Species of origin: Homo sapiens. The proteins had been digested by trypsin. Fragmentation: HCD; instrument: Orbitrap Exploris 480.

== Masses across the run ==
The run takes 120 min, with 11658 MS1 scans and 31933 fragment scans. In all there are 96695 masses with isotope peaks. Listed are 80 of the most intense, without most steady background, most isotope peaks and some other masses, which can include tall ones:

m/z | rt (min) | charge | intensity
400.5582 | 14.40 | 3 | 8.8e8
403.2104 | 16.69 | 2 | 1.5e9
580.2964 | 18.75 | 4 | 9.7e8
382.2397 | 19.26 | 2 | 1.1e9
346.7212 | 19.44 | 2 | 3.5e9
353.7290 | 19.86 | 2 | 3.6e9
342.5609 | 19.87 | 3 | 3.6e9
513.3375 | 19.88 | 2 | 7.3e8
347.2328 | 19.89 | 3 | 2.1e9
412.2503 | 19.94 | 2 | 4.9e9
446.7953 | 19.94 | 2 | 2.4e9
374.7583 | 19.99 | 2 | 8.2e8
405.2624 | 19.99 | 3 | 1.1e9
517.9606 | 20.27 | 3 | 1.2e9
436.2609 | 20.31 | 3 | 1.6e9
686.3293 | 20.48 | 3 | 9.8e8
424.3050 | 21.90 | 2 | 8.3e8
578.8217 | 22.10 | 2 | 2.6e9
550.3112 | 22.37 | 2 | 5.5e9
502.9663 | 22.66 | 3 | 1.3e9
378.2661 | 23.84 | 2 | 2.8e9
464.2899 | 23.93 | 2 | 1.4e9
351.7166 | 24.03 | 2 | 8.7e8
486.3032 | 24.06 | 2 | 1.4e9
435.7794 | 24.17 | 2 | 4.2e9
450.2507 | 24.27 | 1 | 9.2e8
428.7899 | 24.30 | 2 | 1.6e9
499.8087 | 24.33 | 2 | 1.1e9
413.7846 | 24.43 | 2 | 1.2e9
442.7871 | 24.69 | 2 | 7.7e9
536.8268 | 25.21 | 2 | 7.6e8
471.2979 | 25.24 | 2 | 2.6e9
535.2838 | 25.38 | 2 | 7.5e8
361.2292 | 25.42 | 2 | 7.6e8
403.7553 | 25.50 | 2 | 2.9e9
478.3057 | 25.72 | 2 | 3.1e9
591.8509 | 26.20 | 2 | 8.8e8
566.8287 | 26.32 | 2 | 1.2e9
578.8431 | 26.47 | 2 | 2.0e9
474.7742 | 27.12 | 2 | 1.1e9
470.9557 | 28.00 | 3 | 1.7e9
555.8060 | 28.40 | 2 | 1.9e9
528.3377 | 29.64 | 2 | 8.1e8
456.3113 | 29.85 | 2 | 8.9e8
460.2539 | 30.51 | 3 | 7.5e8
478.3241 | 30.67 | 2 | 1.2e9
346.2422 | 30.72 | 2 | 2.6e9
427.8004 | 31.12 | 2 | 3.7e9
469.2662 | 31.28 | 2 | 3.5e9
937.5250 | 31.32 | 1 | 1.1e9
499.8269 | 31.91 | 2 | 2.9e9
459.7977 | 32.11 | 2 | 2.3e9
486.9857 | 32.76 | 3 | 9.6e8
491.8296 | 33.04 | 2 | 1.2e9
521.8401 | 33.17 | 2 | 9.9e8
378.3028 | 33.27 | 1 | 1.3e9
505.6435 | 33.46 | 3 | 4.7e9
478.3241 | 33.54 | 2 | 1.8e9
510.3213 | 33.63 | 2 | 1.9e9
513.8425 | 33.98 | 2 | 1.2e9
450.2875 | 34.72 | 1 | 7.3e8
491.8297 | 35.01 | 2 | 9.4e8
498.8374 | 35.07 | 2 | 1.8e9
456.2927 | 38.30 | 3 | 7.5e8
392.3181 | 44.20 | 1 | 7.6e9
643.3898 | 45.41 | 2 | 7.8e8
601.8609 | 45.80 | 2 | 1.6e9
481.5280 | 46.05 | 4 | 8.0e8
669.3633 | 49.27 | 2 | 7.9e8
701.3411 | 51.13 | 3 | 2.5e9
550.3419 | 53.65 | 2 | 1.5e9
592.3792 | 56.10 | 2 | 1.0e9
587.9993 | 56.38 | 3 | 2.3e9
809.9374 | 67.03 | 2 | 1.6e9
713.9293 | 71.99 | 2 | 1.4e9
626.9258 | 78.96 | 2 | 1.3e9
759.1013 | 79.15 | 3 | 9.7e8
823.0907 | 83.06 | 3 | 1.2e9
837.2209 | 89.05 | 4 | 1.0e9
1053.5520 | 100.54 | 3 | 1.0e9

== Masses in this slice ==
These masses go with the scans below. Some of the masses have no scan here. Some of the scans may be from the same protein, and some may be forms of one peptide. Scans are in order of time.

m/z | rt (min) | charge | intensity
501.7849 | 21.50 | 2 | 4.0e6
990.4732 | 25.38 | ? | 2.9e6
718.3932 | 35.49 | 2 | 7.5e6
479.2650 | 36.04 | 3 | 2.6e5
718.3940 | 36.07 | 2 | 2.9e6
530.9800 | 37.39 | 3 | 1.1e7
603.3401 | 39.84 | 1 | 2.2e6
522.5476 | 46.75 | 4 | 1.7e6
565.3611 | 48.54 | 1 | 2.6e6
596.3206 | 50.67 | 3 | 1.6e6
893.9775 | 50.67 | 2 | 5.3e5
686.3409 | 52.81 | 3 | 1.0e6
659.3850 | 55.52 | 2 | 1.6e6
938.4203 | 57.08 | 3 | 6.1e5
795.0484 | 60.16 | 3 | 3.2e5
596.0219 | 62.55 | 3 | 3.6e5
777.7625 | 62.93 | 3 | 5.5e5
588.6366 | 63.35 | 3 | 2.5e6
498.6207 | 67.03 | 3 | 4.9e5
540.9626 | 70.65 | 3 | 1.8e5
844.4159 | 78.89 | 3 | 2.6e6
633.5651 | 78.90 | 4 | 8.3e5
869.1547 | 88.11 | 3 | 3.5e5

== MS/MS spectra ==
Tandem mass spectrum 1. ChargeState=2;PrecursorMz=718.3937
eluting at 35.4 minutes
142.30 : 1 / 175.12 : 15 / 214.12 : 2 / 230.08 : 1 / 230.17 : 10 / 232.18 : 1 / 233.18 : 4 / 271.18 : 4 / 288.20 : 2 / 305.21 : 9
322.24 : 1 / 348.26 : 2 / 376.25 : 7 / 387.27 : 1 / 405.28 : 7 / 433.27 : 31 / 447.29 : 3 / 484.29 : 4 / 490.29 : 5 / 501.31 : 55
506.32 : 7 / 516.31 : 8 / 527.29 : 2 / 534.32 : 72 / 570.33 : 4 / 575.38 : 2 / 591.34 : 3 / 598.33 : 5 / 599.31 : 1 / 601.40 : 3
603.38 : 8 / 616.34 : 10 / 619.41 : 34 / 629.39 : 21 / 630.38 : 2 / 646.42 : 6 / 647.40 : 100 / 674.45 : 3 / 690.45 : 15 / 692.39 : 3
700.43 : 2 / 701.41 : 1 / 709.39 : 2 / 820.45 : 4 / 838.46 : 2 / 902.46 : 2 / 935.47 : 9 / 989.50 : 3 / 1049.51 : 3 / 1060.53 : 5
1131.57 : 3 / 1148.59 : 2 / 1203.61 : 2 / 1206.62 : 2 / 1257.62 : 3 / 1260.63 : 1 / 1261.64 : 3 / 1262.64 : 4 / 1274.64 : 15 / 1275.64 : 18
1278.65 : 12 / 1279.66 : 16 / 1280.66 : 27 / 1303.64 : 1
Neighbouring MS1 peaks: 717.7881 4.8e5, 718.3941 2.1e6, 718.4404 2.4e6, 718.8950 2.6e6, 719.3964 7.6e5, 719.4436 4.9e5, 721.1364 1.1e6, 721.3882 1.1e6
Annotated peaks:
ion	m/z
b_3	534.32
y_4	501.31
y_1	175.12
y_5	616.34
cleaved tag	305.21
b_7	935.47
b_3-H2O	516.31
b_1	376.25
a_3	506.32
y_10	1060.53
b_6	820.45
y_2-NH3	271.18
y_4-NH3	484.29
b_2	447.29
b_5	692.39
y_9	989.50
b_8	1049.51
b_4	591.34
y_8	902.46
b_9	1148.59
a_1	348.26
y_2	288.20
precursor-H2O²⁺	709.39
y_5-NH3	599.31
y_3	387.27
Assignment: [TMTpro]-AASGTQN[Deamidated]NVLR
Confidence: 0.99
Also possible: -

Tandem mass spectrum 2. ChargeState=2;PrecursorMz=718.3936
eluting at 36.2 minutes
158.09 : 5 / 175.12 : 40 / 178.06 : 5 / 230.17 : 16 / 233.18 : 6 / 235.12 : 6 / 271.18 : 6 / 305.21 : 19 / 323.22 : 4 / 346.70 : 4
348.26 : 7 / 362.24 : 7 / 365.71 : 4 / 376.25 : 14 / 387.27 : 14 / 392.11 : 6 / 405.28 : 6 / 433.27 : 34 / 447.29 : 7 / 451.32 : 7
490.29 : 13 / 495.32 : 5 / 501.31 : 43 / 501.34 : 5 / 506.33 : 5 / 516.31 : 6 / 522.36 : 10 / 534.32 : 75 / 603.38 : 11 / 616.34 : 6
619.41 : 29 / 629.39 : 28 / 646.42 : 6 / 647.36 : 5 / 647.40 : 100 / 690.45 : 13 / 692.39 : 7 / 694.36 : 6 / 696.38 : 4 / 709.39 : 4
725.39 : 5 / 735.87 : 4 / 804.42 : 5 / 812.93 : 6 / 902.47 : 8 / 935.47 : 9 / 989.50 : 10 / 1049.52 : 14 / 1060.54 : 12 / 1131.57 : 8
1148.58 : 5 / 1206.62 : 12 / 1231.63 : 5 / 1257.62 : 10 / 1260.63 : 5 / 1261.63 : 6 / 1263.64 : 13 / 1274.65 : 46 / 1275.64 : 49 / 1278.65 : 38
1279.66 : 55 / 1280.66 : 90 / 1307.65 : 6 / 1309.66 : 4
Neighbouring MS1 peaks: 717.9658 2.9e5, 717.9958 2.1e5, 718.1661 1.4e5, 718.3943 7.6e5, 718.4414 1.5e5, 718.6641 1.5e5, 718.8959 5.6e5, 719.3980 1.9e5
Same precursor as scan 1. Recurring here: that scan's b_9, y_1, y_3, y_4, y_5, y_8, y_9 and y_10.
Annotated peaks:
ion	m/z
b_3	534.32
y_4	501.31
y_1	175.12
cleaved tag	305.21
y_3	387.27
b_1	376.25
b_8	1049.52
y_10	1060.54
y_9	989.50
b_7	935.47
y_8	902.47
b_2	447.29
a_1	348.26
b_5	692.39
y_5	616.34
b_3-H2O	516.31
y_2-NH3	271.18
a_3	506.33
b_9	1148.58
y_1-NH3	158.09
precursor-H2O²⁺	709.39
Assignment: [TMTpro]-AASGTQN[Deamidated]NVLR
Confidence: 0.98
Also possible: -

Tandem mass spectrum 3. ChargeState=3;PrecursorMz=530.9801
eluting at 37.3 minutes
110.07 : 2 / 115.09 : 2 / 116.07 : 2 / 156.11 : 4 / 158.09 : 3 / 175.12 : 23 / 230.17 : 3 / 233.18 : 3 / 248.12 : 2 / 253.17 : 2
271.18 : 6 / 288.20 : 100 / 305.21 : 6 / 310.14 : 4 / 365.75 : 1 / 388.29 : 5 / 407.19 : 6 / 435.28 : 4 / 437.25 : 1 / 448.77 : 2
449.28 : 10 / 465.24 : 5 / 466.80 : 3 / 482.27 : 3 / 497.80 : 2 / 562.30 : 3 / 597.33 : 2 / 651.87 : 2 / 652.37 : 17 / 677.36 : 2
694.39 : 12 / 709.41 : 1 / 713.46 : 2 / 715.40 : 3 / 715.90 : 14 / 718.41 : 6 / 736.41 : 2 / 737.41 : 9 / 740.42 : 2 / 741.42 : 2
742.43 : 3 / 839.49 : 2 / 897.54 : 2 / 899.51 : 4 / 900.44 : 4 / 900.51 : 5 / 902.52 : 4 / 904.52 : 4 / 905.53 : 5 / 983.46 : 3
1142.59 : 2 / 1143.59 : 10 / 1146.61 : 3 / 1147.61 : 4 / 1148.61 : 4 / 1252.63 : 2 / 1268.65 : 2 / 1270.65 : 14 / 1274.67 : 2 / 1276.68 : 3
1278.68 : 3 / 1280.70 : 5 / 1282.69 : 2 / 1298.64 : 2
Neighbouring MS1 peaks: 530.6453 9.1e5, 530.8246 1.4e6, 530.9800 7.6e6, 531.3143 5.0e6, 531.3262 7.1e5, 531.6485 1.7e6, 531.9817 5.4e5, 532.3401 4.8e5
Annotated peaks:
ion	m/z
y_2	288.20
y_1	175.12
b_6²⁺	652.37
y_6	694.39
b_2²⁺	449.28
internal PPPD	407.19
cleaved tag	305.21
y_2-NH3	271.18
b_1	465.24
internal PPD	310.14
y_1-NH3	158.09
y_4-H2O	482.27
y_6-NH3	677.36
y_5	597.33
b_2	897.54
b_3²⁺	497.80
a_1	437.25
Assignment: [TMTpro]-C[Carbamidomethyl]K[TMTpro]PPPDIR
Confidence: 0.95
Also possible: -

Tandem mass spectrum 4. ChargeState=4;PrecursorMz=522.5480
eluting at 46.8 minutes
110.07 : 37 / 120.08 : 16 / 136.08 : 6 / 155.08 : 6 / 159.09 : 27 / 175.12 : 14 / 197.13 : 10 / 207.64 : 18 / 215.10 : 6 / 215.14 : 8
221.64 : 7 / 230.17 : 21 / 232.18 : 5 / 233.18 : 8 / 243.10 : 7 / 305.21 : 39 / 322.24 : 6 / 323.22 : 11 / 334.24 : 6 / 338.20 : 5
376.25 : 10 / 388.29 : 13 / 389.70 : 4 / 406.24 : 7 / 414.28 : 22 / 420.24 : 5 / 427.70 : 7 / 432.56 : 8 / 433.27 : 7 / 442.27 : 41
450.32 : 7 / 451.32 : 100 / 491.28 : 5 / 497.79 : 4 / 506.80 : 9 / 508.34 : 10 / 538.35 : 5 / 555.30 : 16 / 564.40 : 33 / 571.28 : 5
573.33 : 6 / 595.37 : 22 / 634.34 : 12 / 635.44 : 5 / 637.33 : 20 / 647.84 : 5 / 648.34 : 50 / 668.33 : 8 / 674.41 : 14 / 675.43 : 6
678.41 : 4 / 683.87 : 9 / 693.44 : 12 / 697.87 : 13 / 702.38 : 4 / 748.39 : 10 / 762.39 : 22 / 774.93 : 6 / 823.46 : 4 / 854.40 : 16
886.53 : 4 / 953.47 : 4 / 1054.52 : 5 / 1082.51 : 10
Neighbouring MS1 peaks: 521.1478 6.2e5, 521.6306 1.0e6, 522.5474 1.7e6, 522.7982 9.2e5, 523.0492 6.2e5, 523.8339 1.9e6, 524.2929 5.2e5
Annotated peaks:
ion	m/z
y_1	451.32
b_9²⁺	648.34
b_1	442.27
cleaved tag	305.21
imm H	110.07
y_2	564.40
b_11²⁺	762.39
a_1	414.28
b_7²⁺	555.30
b_10²⁺	697.87
y_3	693.44
internal PGELRN[Deamidated]	668.33
b_9³⁺	432.56
b_1²⁺	221.64
y_11²⁺	774.93
y_3-H2O	675.43
internal PG	155.08
y_12²⁺	823.46
b_6²⁺	497.79
Assignment: [TMTpro]-HPGELRN[Deamidated]GQ[Deamidated]VEIK[TMTpro]
Confidence: 0.98
Also possible: -

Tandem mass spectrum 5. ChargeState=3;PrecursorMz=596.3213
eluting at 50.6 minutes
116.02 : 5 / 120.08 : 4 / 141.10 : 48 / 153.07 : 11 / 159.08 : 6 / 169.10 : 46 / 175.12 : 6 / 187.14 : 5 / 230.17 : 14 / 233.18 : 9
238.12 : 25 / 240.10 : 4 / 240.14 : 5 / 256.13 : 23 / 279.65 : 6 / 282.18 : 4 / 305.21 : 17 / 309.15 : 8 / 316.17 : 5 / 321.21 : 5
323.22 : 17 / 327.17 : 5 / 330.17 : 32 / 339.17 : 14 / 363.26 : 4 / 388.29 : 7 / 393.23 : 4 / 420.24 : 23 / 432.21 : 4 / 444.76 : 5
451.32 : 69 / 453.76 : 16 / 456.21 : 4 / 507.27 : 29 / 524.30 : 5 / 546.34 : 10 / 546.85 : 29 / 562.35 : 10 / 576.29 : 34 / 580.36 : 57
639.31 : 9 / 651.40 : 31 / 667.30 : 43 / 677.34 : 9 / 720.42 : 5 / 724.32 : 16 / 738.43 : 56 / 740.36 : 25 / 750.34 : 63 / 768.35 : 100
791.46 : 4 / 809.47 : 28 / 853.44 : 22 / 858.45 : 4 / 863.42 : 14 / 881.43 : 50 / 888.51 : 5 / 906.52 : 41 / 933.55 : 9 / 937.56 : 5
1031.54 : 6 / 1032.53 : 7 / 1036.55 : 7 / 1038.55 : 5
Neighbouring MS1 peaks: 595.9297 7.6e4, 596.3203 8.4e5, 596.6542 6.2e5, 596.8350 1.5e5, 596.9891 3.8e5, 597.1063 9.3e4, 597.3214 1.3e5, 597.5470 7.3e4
Annotated peaks:
ion	m/z
b_4	768.35
y_1	451.32
b_4-H2O	750.34
y_2	580.36
y_4	738.43
b_5	881.43
internal PA-CO	141.10
internal PA	169.10
b_3	667.30
y_6	906.52
y_3	651.40
b_2	507.27
y_5	809.47
a_4	740.36
internal PAS-H2O	238.12
b_1	420.24
internal PAS	256.13
a_5	853.44
cleaved tag	305.21
y_6²⁺	453.76
b_5-H2O	863.42
y_2-H2O	562.35
a_3	639.31
internal AS	159.08
y_6-H2O	888.51
internal PASA	327.17
y_6-H2O²⁺	444.76
y_4-H2O	720.42
internal PASAE	456.21
internal LPA	282.18
y_5-H2O	791.46
Assignment: [TMTpro]-DSC[Carbamidomethyl]TLPASAEK[TMTpro]
Confidence: 0.99
Also possible: -

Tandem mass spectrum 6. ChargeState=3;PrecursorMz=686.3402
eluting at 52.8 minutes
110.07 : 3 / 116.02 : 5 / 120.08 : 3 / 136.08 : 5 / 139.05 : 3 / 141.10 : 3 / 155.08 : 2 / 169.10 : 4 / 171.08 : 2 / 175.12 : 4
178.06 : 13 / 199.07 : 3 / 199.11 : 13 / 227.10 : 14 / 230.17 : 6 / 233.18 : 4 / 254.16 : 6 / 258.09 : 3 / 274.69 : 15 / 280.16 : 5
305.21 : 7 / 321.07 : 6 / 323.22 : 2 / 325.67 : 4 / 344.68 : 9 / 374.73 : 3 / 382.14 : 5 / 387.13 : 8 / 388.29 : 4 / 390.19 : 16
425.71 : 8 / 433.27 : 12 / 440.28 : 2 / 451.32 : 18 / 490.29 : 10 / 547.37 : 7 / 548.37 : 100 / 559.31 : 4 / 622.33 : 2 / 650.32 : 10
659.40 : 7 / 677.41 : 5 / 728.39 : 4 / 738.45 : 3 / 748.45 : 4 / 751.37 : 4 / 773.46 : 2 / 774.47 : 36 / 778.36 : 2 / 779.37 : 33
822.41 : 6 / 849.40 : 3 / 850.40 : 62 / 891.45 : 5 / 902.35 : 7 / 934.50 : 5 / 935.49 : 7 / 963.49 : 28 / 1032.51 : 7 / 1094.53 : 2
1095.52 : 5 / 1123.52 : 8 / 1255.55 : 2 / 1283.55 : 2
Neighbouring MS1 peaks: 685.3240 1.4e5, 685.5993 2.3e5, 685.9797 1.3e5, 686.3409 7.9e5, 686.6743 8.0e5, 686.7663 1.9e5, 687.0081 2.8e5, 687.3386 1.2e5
Annotated peaks:
ion	m/z
y_2	548.37
b_5	850.40
y_4	774.47
b_4	779.37
b_6	963.49
y_1	451.32
y_2²⁺	274.69
internal PE	227.10
internal PE-CO	199.11
b_1	433.27
b_3	650.32
b_2	490.29
internal C[Carbamidomethyl]PE	387.13
b_7	1123.52
a_6	935.49
y_3-H2O	659.40
cleaved tag	305.21
internal C[Carbamidomethyl]C[Carbamidomethyl]	321.07
a_5	822.41
y_5	934.50
a_7	1095.52
y_3	677.41
a_4	751.37
internal C[Carbamidomethyl]P	258.09
a_3	622.33
b_8	1283.55
y_6	1094.53
a_8	1255.55
Assignment: [TMTpro]-QGC[Carbamidomethyl]EALC[Carbamidomethyl]C[Carbamidomethyl]PEPK[TMTpro]
Confidence: 0.99
Also possible: -

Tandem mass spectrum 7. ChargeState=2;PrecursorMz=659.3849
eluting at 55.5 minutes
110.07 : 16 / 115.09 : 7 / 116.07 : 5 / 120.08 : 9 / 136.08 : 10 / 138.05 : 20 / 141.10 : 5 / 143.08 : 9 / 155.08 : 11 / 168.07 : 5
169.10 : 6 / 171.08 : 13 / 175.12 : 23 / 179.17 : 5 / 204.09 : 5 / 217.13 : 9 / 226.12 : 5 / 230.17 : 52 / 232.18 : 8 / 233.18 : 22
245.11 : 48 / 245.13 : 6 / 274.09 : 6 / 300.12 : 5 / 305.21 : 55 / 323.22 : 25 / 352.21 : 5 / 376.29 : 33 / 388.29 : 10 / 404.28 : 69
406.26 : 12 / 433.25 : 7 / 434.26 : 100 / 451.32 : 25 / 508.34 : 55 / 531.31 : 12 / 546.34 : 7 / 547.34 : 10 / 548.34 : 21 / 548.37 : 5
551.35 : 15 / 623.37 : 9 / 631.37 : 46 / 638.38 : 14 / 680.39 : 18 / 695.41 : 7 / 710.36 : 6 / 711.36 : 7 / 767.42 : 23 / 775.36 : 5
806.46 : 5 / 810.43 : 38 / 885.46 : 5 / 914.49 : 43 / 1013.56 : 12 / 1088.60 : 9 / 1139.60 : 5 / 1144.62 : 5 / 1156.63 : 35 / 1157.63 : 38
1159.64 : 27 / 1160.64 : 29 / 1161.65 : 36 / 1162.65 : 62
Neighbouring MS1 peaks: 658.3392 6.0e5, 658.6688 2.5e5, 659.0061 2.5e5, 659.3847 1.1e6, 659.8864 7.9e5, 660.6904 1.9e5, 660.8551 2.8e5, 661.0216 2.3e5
Annotated peaks:
ion	m/z
b_1	404.28
cleaved tag	305.21
y_2	508.34
y_6	914.49
b_5	810.43
a_1	376.29
y_1	451.32
y_5	767.42
y_4	680.39
b_2	551.35
b_3	638.38
imm F	120.08
y_3	623.37
b_4	695.41
Assignment: [TMTpro]-VFSGDGK[TMTpro]
Confidence: 0.99
Also possible: -

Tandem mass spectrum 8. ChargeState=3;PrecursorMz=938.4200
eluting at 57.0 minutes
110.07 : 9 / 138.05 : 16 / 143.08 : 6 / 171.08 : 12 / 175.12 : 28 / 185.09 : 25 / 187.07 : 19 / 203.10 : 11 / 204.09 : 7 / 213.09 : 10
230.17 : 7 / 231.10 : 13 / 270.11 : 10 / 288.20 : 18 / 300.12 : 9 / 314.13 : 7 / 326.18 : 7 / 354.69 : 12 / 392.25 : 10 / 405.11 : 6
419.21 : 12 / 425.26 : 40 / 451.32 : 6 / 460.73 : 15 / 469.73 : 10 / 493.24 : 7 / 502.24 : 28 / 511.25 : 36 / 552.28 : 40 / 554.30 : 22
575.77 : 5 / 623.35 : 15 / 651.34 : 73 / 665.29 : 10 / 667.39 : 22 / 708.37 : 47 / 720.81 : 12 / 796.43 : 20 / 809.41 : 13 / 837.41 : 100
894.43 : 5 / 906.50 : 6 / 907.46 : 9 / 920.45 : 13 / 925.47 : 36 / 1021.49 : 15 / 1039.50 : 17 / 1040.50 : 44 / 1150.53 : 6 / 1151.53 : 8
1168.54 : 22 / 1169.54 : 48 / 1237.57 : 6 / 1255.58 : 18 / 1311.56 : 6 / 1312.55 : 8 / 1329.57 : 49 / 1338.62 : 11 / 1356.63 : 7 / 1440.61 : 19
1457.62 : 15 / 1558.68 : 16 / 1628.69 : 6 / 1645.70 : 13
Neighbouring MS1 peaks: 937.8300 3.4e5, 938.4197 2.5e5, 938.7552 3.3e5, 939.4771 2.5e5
Annotated peaks:
ion	m/z
b_5	837.41
b_3	651.34
y_10	1329.57
y_9	1169.54
b_4	708.37
y_8	1040.50
b_2	552.28
y_3	425.26
y_7	925.47
y_1	175.12
internal TT-H2O	185.09
y_4	554.30
b_8	1168.54
y_5	667.39
y_6	796.43
internal GE	187.07
y_11-NH3	1440.61
b_9	1255.58
y_2	288.20
b_7	1039.50
y_12	1558.68
a_3	623.35
y_11	1457.62
b_7-H2O	1021.49
b_6-H2O	920.45
internal ET	231.10
a_5	809.41
y_13	1645.70
y_11-NH3²⁺	720.81
internal TT	203.10
b_10-H2O	1338.62
internal ET-H2O	213.09
b_1	392.25
y_10²⁺	665.29
imm H	110.07
y_7-H2O	907.46
y_9-H2O	1151.53
y_10-NH3	1312.55
b_10	1356.63
internal C[Carbamidomethyl]ED	405.11
y_13-NH3	1628.69
b_9-H2O	1237.57
b_8-H2O	1150.53
y_10-H2O	1311.56
Assignment: [TMTpro]-SC[Carbamidomethyl]VGETTESTQC[Carbamidomethyl]EDEELEHLR
Confidence: 0.99
Also possible: -

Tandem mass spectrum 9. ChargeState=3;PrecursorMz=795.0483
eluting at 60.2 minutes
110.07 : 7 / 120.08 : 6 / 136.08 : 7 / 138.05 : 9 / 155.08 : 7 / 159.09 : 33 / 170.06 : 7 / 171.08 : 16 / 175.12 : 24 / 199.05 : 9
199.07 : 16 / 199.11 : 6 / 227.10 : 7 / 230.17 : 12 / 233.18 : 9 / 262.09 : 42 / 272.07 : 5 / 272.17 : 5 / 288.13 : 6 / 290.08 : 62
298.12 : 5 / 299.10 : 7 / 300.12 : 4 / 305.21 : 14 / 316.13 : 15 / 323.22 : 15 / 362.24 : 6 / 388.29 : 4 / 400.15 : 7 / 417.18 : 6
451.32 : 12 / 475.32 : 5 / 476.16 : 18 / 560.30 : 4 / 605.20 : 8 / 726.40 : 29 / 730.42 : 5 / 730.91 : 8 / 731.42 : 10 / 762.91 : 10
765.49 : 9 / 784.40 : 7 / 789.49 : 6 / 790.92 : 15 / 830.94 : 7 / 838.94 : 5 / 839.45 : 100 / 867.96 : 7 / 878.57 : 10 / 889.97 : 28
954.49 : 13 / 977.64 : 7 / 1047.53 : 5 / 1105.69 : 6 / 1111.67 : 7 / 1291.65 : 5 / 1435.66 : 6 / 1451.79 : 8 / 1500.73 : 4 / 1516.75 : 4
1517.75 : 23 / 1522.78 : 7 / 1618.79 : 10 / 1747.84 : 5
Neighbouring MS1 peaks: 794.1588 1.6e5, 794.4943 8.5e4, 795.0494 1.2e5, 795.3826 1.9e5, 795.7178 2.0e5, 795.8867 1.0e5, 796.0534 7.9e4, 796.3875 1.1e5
Annotated peaks:
ion	m/z
y_12²⁺	839.45
b_2	290.08
a_2	262.09
imm W	159.09
y_10²⁺	726.40
y_13²⁺	889.97
y_1	175.12
b_3	476.16
internal EW	316.13
y_11²⁺	790.92
cleaved tag	305.21
y_14²⁺	954.49
y_5	878.57
y_4	765.49
b_4	605.20
y_10	1451.79
internal PE	227.10
y_6	977.64
y_12-NH3²⁺	830.94
internal WET	417.18
y_7	1105.69
internal TP	199.11
internal EW-CO	288.13
y_15²⁺	1047.53
b_2-H2O	272.07
internal EW-H2O	298.12
Assignment: C[Carbamidomethyl]EWETPEGC[Carbamidomethyl]EQVLTGK[TMTpro]R
Confidence: 0.99
Also possible: -

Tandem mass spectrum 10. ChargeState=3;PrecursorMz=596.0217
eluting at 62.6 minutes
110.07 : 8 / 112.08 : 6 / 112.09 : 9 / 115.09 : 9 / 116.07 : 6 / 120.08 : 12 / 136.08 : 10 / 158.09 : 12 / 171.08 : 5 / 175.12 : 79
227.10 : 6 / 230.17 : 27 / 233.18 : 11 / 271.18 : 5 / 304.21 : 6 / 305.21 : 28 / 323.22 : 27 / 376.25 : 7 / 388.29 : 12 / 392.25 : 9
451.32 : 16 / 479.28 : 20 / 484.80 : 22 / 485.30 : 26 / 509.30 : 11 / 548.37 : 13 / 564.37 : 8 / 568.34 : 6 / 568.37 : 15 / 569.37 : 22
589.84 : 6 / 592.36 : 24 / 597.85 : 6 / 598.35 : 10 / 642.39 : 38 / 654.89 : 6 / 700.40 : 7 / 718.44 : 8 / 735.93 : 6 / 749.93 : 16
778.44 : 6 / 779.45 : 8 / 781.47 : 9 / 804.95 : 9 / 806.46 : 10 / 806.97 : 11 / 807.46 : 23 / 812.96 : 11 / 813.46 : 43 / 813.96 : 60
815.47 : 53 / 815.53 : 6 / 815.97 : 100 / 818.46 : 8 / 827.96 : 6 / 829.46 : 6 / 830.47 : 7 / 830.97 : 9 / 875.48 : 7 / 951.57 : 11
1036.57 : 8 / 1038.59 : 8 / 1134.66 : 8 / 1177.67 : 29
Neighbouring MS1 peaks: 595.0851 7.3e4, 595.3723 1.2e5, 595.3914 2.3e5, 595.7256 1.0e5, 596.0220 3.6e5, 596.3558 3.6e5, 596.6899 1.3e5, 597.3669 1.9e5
Annotated peaks:
ion	m/z
y_1	175.12
y_6	642.39
y_11-NH3	1177.67
cleaved tag	305.21
y_9²⁺ iso1	485.30
b_3	592.36
y_9²⁺	484.80
b_2	479.28
b_12²⁺	749.93
y_1-NH3	158.09
y_9-NH3	951.57
imm R-NH3	112.09
y_7-NH3	781.47
b_1	392.25
b_5	818.46
a_3	564.37
b_11²⁺	700.40
b_6	875.48
y_11²⁺	597.85
y_2-NH3	271.18
Assignment: [TMTpro]-SSLPEGIRPGTVLR
Confidence: 0.99
Also possible: -

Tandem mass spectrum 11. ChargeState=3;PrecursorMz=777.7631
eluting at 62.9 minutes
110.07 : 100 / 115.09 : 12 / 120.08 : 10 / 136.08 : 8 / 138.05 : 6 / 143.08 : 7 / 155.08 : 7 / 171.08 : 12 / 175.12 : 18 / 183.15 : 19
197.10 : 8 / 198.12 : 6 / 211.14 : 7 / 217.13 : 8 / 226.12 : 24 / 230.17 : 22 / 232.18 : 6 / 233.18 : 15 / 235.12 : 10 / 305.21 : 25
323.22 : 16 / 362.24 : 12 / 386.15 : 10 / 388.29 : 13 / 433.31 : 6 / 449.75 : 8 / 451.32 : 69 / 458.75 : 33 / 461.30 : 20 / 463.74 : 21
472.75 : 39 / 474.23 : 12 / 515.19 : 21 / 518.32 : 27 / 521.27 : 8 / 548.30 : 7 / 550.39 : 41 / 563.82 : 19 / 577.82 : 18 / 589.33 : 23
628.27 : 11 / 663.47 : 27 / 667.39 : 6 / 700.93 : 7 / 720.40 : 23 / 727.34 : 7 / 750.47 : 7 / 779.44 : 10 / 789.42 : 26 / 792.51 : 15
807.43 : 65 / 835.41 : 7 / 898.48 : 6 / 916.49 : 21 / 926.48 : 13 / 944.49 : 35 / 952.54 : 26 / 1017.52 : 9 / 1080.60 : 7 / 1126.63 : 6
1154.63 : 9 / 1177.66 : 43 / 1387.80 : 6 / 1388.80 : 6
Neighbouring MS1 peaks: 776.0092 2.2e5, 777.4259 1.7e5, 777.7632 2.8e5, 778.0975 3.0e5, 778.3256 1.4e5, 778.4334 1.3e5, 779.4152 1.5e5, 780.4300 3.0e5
Annotated peaks:
ion	m/z
imm H	110.07
y_1	451.32
b_5	807.43
y_7	1177.66
y_2	550.39
b_6²⁺	472.75
b_6	944.49
y_3	663.47
b_3	518.32
y_5	952.54
b_5-H2O	789.42
cleaved tag	305.21
internal PQ	226.12
b_4	720.40
y_7²⁺	589.33
a_6	916.49
b_6-H2O²⁺	463.74
internal PQC[Carbamidomethyl]E	515.19
b_2	461.30
internal PL-CO	183.15
b_8²⁺	577.82
y_4	792.51
b_6-H2O	926.48
b_1	362.24
internal PQC[Carbamidomethyl]EI	628.27
a_5	779.44
internal PQC[Carbamidomethyl]	386.15
internal HP	235.12
b_8	1154.63
b_7²⁺	521.27
internal PQC[Carbamidomethyl]EIV	727.34
y_6	1080.60
internal PL	211.14
a_8	1126.63
y_9 iso1	1388.80
internal PQ-CO	198.12
y_12-H2O²⁺	898.48
a_2	433.31
y_9	1387.80
Assignment: [TMTpro]-GVGW[Oxidation]SHPLPQC[Carbamidomethyl]EIVK[TMTpro]
Confidence: 0.90
Also possible: -

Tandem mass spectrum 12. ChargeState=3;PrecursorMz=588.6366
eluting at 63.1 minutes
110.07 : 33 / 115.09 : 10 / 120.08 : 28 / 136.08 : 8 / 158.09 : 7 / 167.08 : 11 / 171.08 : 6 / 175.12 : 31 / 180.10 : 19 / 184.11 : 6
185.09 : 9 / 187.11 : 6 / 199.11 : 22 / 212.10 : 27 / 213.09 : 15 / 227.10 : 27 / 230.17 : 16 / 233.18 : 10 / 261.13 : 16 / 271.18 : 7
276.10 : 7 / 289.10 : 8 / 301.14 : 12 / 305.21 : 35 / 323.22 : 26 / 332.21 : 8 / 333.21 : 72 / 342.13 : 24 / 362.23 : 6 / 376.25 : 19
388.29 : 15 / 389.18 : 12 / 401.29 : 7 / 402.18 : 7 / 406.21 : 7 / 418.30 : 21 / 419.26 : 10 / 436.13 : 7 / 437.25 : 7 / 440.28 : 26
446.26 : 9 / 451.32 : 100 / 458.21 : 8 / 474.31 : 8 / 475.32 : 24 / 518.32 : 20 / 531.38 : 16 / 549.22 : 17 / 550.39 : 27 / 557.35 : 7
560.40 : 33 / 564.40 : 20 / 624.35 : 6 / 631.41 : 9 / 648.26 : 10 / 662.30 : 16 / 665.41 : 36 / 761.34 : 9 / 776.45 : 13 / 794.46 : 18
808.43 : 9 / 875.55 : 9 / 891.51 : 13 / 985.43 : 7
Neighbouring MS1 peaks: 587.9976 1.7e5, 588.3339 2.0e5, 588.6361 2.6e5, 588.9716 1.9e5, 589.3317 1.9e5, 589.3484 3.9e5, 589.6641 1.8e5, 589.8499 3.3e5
Annotated peaks:
ion	m/z
y_1	451.32
y_3²⁺	333.21
y_3	665.41
cleaved tag	305.21
y_2	550.39
internal PED	342.13
y_4	794.46
b_4	549.22
b_2	261.13
b_5	662.30
y_5	891.51
y_4-H2O	776.45
b_3	389.18
y_5²⁺	446.26
y_5-H2O²⁺	437.25
internal QC[Carbamidomethyl]L	402.18
internal M[Oxidation]QC[Carbamidomethyl]	436.13
Assignment: LM[Oxidation]QC[Carbamidomethyl]LPNPEDVK[TMTpro]
Confidence: 0.99
Also possible: -

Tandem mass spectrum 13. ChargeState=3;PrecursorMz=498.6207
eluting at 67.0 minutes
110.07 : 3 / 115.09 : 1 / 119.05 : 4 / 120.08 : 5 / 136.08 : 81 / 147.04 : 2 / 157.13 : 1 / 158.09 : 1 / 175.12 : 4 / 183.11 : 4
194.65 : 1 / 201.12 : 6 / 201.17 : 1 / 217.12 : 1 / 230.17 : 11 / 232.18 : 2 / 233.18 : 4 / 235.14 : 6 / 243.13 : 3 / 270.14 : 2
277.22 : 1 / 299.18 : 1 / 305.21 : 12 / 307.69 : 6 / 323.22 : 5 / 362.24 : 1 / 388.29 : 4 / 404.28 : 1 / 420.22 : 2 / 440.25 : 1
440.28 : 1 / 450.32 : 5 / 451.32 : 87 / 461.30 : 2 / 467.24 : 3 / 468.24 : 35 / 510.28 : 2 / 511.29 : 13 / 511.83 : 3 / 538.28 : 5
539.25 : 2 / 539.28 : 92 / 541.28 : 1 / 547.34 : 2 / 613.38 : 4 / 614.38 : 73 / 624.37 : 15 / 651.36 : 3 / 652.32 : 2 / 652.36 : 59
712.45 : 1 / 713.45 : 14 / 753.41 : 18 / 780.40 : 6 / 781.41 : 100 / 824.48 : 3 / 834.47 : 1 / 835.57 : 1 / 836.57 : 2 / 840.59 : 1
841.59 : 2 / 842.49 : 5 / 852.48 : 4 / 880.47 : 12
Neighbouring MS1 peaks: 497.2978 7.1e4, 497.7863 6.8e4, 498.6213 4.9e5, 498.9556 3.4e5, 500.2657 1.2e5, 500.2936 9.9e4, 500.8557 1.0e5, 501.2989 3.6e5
Annotated peaks:
ion	m/z
b_4	781.41
b_2	539.28
y_1	451.32
imm Y	136.08
y_2	614.38
b_3	652.36
b_1	468.24
a_4	753.41
a_3	624.37
y_3	713.45
a_2	511.29
cleaved tag	305.21
b_5	880.47
y_2²⁺	307.69
y_4	842.49
a_5	852.48
y_4-H2O	824.48
internal LE	243.13
a_1	440.25
y_2-NH3²⁺	299.18
Assignment: [TMTpro]-M[Dioxidation]ALEVYK[TMTpro]
Confidence: 0.90
Also possible: -

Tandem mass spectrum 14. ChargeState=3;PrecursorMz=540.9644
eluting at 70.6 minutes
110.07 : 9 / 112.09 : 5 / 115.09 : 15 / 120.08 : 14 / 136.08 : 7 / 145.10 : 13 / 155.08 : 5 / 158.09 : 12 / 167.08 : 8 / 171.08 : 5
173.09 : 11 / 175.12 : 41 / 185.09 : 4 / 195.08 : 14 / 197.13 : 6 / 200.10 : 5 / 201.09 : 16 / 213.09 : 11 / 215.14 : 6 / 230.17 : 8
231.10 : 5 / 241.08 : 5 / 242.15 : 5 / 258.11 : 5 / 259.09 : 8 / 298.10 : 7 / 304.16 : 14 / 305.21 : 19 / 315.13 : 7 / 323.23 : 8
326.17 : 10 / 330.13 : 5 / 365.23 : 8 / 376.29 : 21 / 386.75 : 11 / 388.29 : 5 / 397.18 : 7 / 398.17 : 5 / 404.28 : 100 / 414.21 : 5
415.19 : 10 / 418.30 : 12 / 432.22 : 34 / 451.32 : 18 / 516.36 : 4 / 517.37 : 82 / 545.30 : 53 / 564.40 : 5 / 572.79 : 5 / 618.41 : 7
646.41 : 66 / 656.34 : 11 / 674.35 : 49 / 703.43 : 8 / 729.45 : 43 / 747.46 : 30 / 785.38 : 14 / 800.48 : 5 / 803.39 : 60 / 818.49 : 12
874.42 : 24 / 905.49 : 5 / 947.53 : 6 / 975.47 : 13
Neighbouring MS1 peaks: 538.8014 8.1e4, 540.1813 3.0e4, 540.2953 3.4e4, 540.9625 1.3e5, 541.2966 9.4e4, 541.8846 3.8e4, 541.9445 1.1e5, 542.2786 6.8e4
Annotated peaks:
ion	m/z
b_1	404.28
b_2	517.37
b_3	646.41
y_6	803.39
y_4	545.30
y_5	674.35
b_4-H2O	729.45
y_1	175.12
y_3	432.22
b_4	747.46
y_7	874.42
a_1	376.29
cleaved tag	305.21
internal AE	201.09
y_2	304.16
y_6-H2O	785.38
y_8	975.47
internal TA-CO	145.10
y_1-NH3	158.09
b_5	818.49
y_5-H2O	656.34
internal ET-H2O	213.09
internal TA	173.09
y_3-NH3	415.19
internal EE	259.09
a_3	618.41
b_6	947.53
internal ET	231.10
internal IQ	242.15
b_5-H2O	800.48
internal AEE	330.13
internal EE-H2O	241.08
internal QE	258.11
internal TA-H2O	155.08
imm R-NH3	112.09
y_3-H2O	414.21
Assignment: [TMTpro]-VLETAEEIQER
Confidence: 0.99
Also possible: -

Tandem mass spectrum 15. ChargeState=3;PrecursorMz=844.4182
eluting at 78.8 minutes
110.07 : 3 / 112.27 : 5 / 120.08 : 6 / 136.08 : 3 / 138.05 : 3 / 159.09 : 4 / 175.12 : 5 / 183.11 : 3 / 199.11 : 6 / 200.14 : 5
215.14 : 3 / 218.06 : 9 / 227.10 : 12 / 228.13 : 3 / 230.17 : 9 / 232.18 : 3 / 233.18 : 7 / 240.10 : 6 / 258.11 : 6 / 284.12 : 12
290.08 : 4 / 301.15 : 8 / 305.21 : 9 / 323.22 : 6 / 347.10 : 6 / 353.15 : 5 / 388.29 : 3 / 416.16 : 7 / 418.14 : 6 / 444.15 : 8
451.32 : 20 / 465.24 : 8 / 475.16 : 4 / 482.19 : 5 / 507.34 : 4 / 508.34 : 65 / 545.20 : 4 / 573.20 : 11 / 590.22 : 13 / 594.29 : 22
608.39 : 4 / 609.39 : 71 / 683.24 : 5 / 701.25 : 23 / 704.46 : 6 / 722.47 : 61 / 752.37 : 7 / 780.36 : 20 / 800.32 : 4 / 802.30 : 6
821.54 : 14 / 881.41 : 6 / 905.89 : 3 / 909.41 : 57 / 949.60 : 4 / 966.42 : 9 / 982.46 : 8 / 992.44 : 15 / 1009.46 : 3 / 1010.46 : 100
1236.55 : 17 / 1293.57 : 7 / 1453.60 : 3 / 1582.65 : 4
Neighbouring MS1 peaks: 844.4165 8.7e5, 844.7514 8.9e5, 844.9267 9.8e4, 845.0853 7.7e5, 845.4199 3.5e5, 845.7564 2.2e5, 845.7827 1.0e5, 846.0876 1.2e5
Annotated peaks:
ion	m/z
b_5	1010.46
y_3	609.39
y_2	508.34
y_4	722.47
b_4	909.41
internal PEGC[Carbamidomethyl]EQ	701.25
b_2	594.29
b_3	780.36
y_1	451.32
b_7	1236.55
b_5-H2O	992.44
y_5	821.54
internal PEG	284.12
internal PE	227.10
internal PEGC[Carbamidomethyl]E	573.20
internal GC[Carbamidomethyl]	218.06
cleaved tag	305.21
a_5	982.46
internal PEGC[Carbamidomethyl]	444.15
b_1	465.24
a_3	752.37
b_8	1293.57
internal EQ-H2O	240.10
internal TP	199.11
y_4-H2O	704.46
a_4	881.41
internal C[Carbamidomethyl]EQ	418.14
internal EQ	258.11
internal EGC[Carbamidomethyl]	347.10
internal QV-CO	200.14
b_10	1582.65
internal C[Carbamidomethyl]E	290.08
internal GC[Carbamidomethyl]EQ	475.16
y_6	949.60
imm W	159.09
b_9	1453.60
internal LT	215.14
internal QV	228.13
Assignment: [TMTpro]-C[Carbamidomethyl]EWETPEGC[Carbamidomethyl]EQVLTGK[TMTpro]
Confidence: 0.99
Also possible: -

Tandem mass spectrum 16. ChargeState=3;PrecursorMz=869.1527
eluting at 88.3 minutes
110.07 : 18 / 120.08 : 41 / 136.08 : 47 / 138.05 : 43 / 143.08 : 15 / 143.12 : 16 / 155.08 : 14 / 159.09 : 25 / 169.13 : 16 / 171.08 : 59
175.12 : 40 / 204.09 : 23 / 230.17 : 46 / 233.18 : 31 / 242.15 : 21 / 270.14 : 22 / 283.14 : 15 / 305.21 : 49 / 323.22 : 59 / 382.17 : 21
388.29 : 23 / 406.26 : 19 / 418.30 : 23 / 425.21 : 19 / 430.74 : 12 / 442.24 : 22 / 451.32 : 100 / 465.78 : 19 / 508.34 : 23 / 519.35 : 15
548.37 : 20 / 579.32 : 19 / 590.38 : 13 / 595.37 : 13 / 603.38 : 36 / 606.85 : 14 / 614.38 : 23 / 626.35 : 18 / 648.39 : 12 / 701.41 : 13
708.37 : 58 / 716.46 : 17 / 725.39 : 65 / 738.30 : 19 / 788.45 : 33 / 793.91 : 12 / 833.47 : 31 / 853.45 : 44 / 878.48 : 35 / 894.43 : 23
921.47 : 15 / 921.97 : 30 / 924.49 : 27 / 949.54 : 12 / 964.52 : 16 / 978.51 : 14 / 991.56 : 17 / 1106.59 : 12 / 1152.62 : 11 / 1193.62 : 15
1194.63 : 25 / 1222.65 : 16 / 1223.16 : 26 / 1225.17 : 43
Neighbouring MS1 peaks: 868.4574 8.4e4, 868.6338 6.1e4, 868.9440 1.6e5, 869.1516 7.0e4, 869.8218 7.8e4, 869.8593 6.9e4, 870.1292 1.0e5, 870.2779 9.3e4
Annotated peaks: no assignments
Assignment: none found

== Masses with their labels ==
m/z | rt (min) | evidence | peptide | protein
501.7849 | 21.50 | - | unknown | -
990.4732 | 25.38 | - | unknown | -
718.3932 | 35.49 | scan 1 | [TMTpro]-AASGTQN[Deamidated]NVLR | C7
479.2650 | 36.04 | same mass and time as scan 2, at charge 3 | [TMTpro]-AASGTQN[Deamidated]NVLR | C7
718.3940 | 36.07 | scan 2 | [TMTpro]-AASGTQN[Deamidated]NVLR | C7
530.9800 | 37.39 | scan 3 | [TMTpro]-C[Carbamidomethyl]K[TMTpro]PPPDIR | C4BPA
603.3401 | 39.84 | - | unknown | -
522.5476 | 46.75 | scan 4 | [TMTpro]-HPGELRN[Deamidated]GQ[Deamidated]VEIK[TMTpro] | C4BPA
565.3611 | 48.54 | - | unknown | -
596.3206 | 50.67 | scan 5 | [TMTpro]-DSC[Carbamidomethyl]TLPASAEK[TMTpro] | C7
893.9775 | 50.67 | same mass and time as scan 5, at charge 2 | [TMTpro]-DSC[Carbamidomethyl]TLPASAEK[TMTpro] | C7
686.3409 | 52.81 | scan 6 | [TMTpro]-QGC[Carbamidomethyl]EALC[Carbamidomethyl]C[Carbamidomethyl]PEPK[TMTpro] | C4BPA
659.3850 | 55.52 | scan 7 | [TMTpro]-VFSGDGK[TMTpro] | C7
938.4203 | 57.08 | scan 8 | [TMTpro]-SC[Carbamidomethyl]VGETTESTQC[Carbamidomethyl]EDEELEHLR | C7
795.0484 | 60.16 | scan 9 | C[Carbamidomethyl]EWETPEGC[Carbamidomethyl]EQVLTGK[TMTpro]R | C4BPA
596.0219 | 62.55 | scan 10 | [TMTpro]-SSLPEGIRPGTVLR | LGALS7
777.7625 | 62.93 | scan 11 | [TMTpro]-GVGW[Oxidation]SHPLPQC[Carbamidomethyl]EIVK[TMTpro] | C4BPA
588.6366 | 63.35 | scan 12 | LM[Oxidation]QC[Carbamidomethyl]LPNPEDVK[TMTpro] | C4BPA
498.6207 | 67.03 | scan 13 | [TMTpro]-M[Dioxidation]ALEVYK[TMTpro] | C4BPA
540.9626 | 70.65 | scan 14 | [TMTpro]-VLETAEEIQER | SPTA1
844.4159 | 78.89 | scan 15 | [TMTpro]-C[Carbamidomethyl]EWETPEGC[Carbamidomethyl]EQVLTGK[TMTpro] | C4BPA
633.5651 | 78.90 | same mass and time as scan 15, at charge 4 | [TMTpro]-C[Carbamidomethyl]EWETPEGC[Carbamidomethyl]EQVLTGK[TMTpro] | C4BPA
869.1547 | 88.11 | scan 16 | unknown | -

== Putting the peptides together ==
- Scans 1, 2, 5, 7 and 8: 4 peptides of Complement component C7 (C7, P10643). These scans cover residues 168-174, 362-372, 534-554 and 761-771 of its 843 residues.
- Scans 3, 4, 6, 9, 11, 12, 13 and 15: 8 peptides of C4b-binding protein alpha chain (C4BPA, P04003). These scans cover residues 115-127, 160-182, 358-369 and 538-573 of its 597 residues.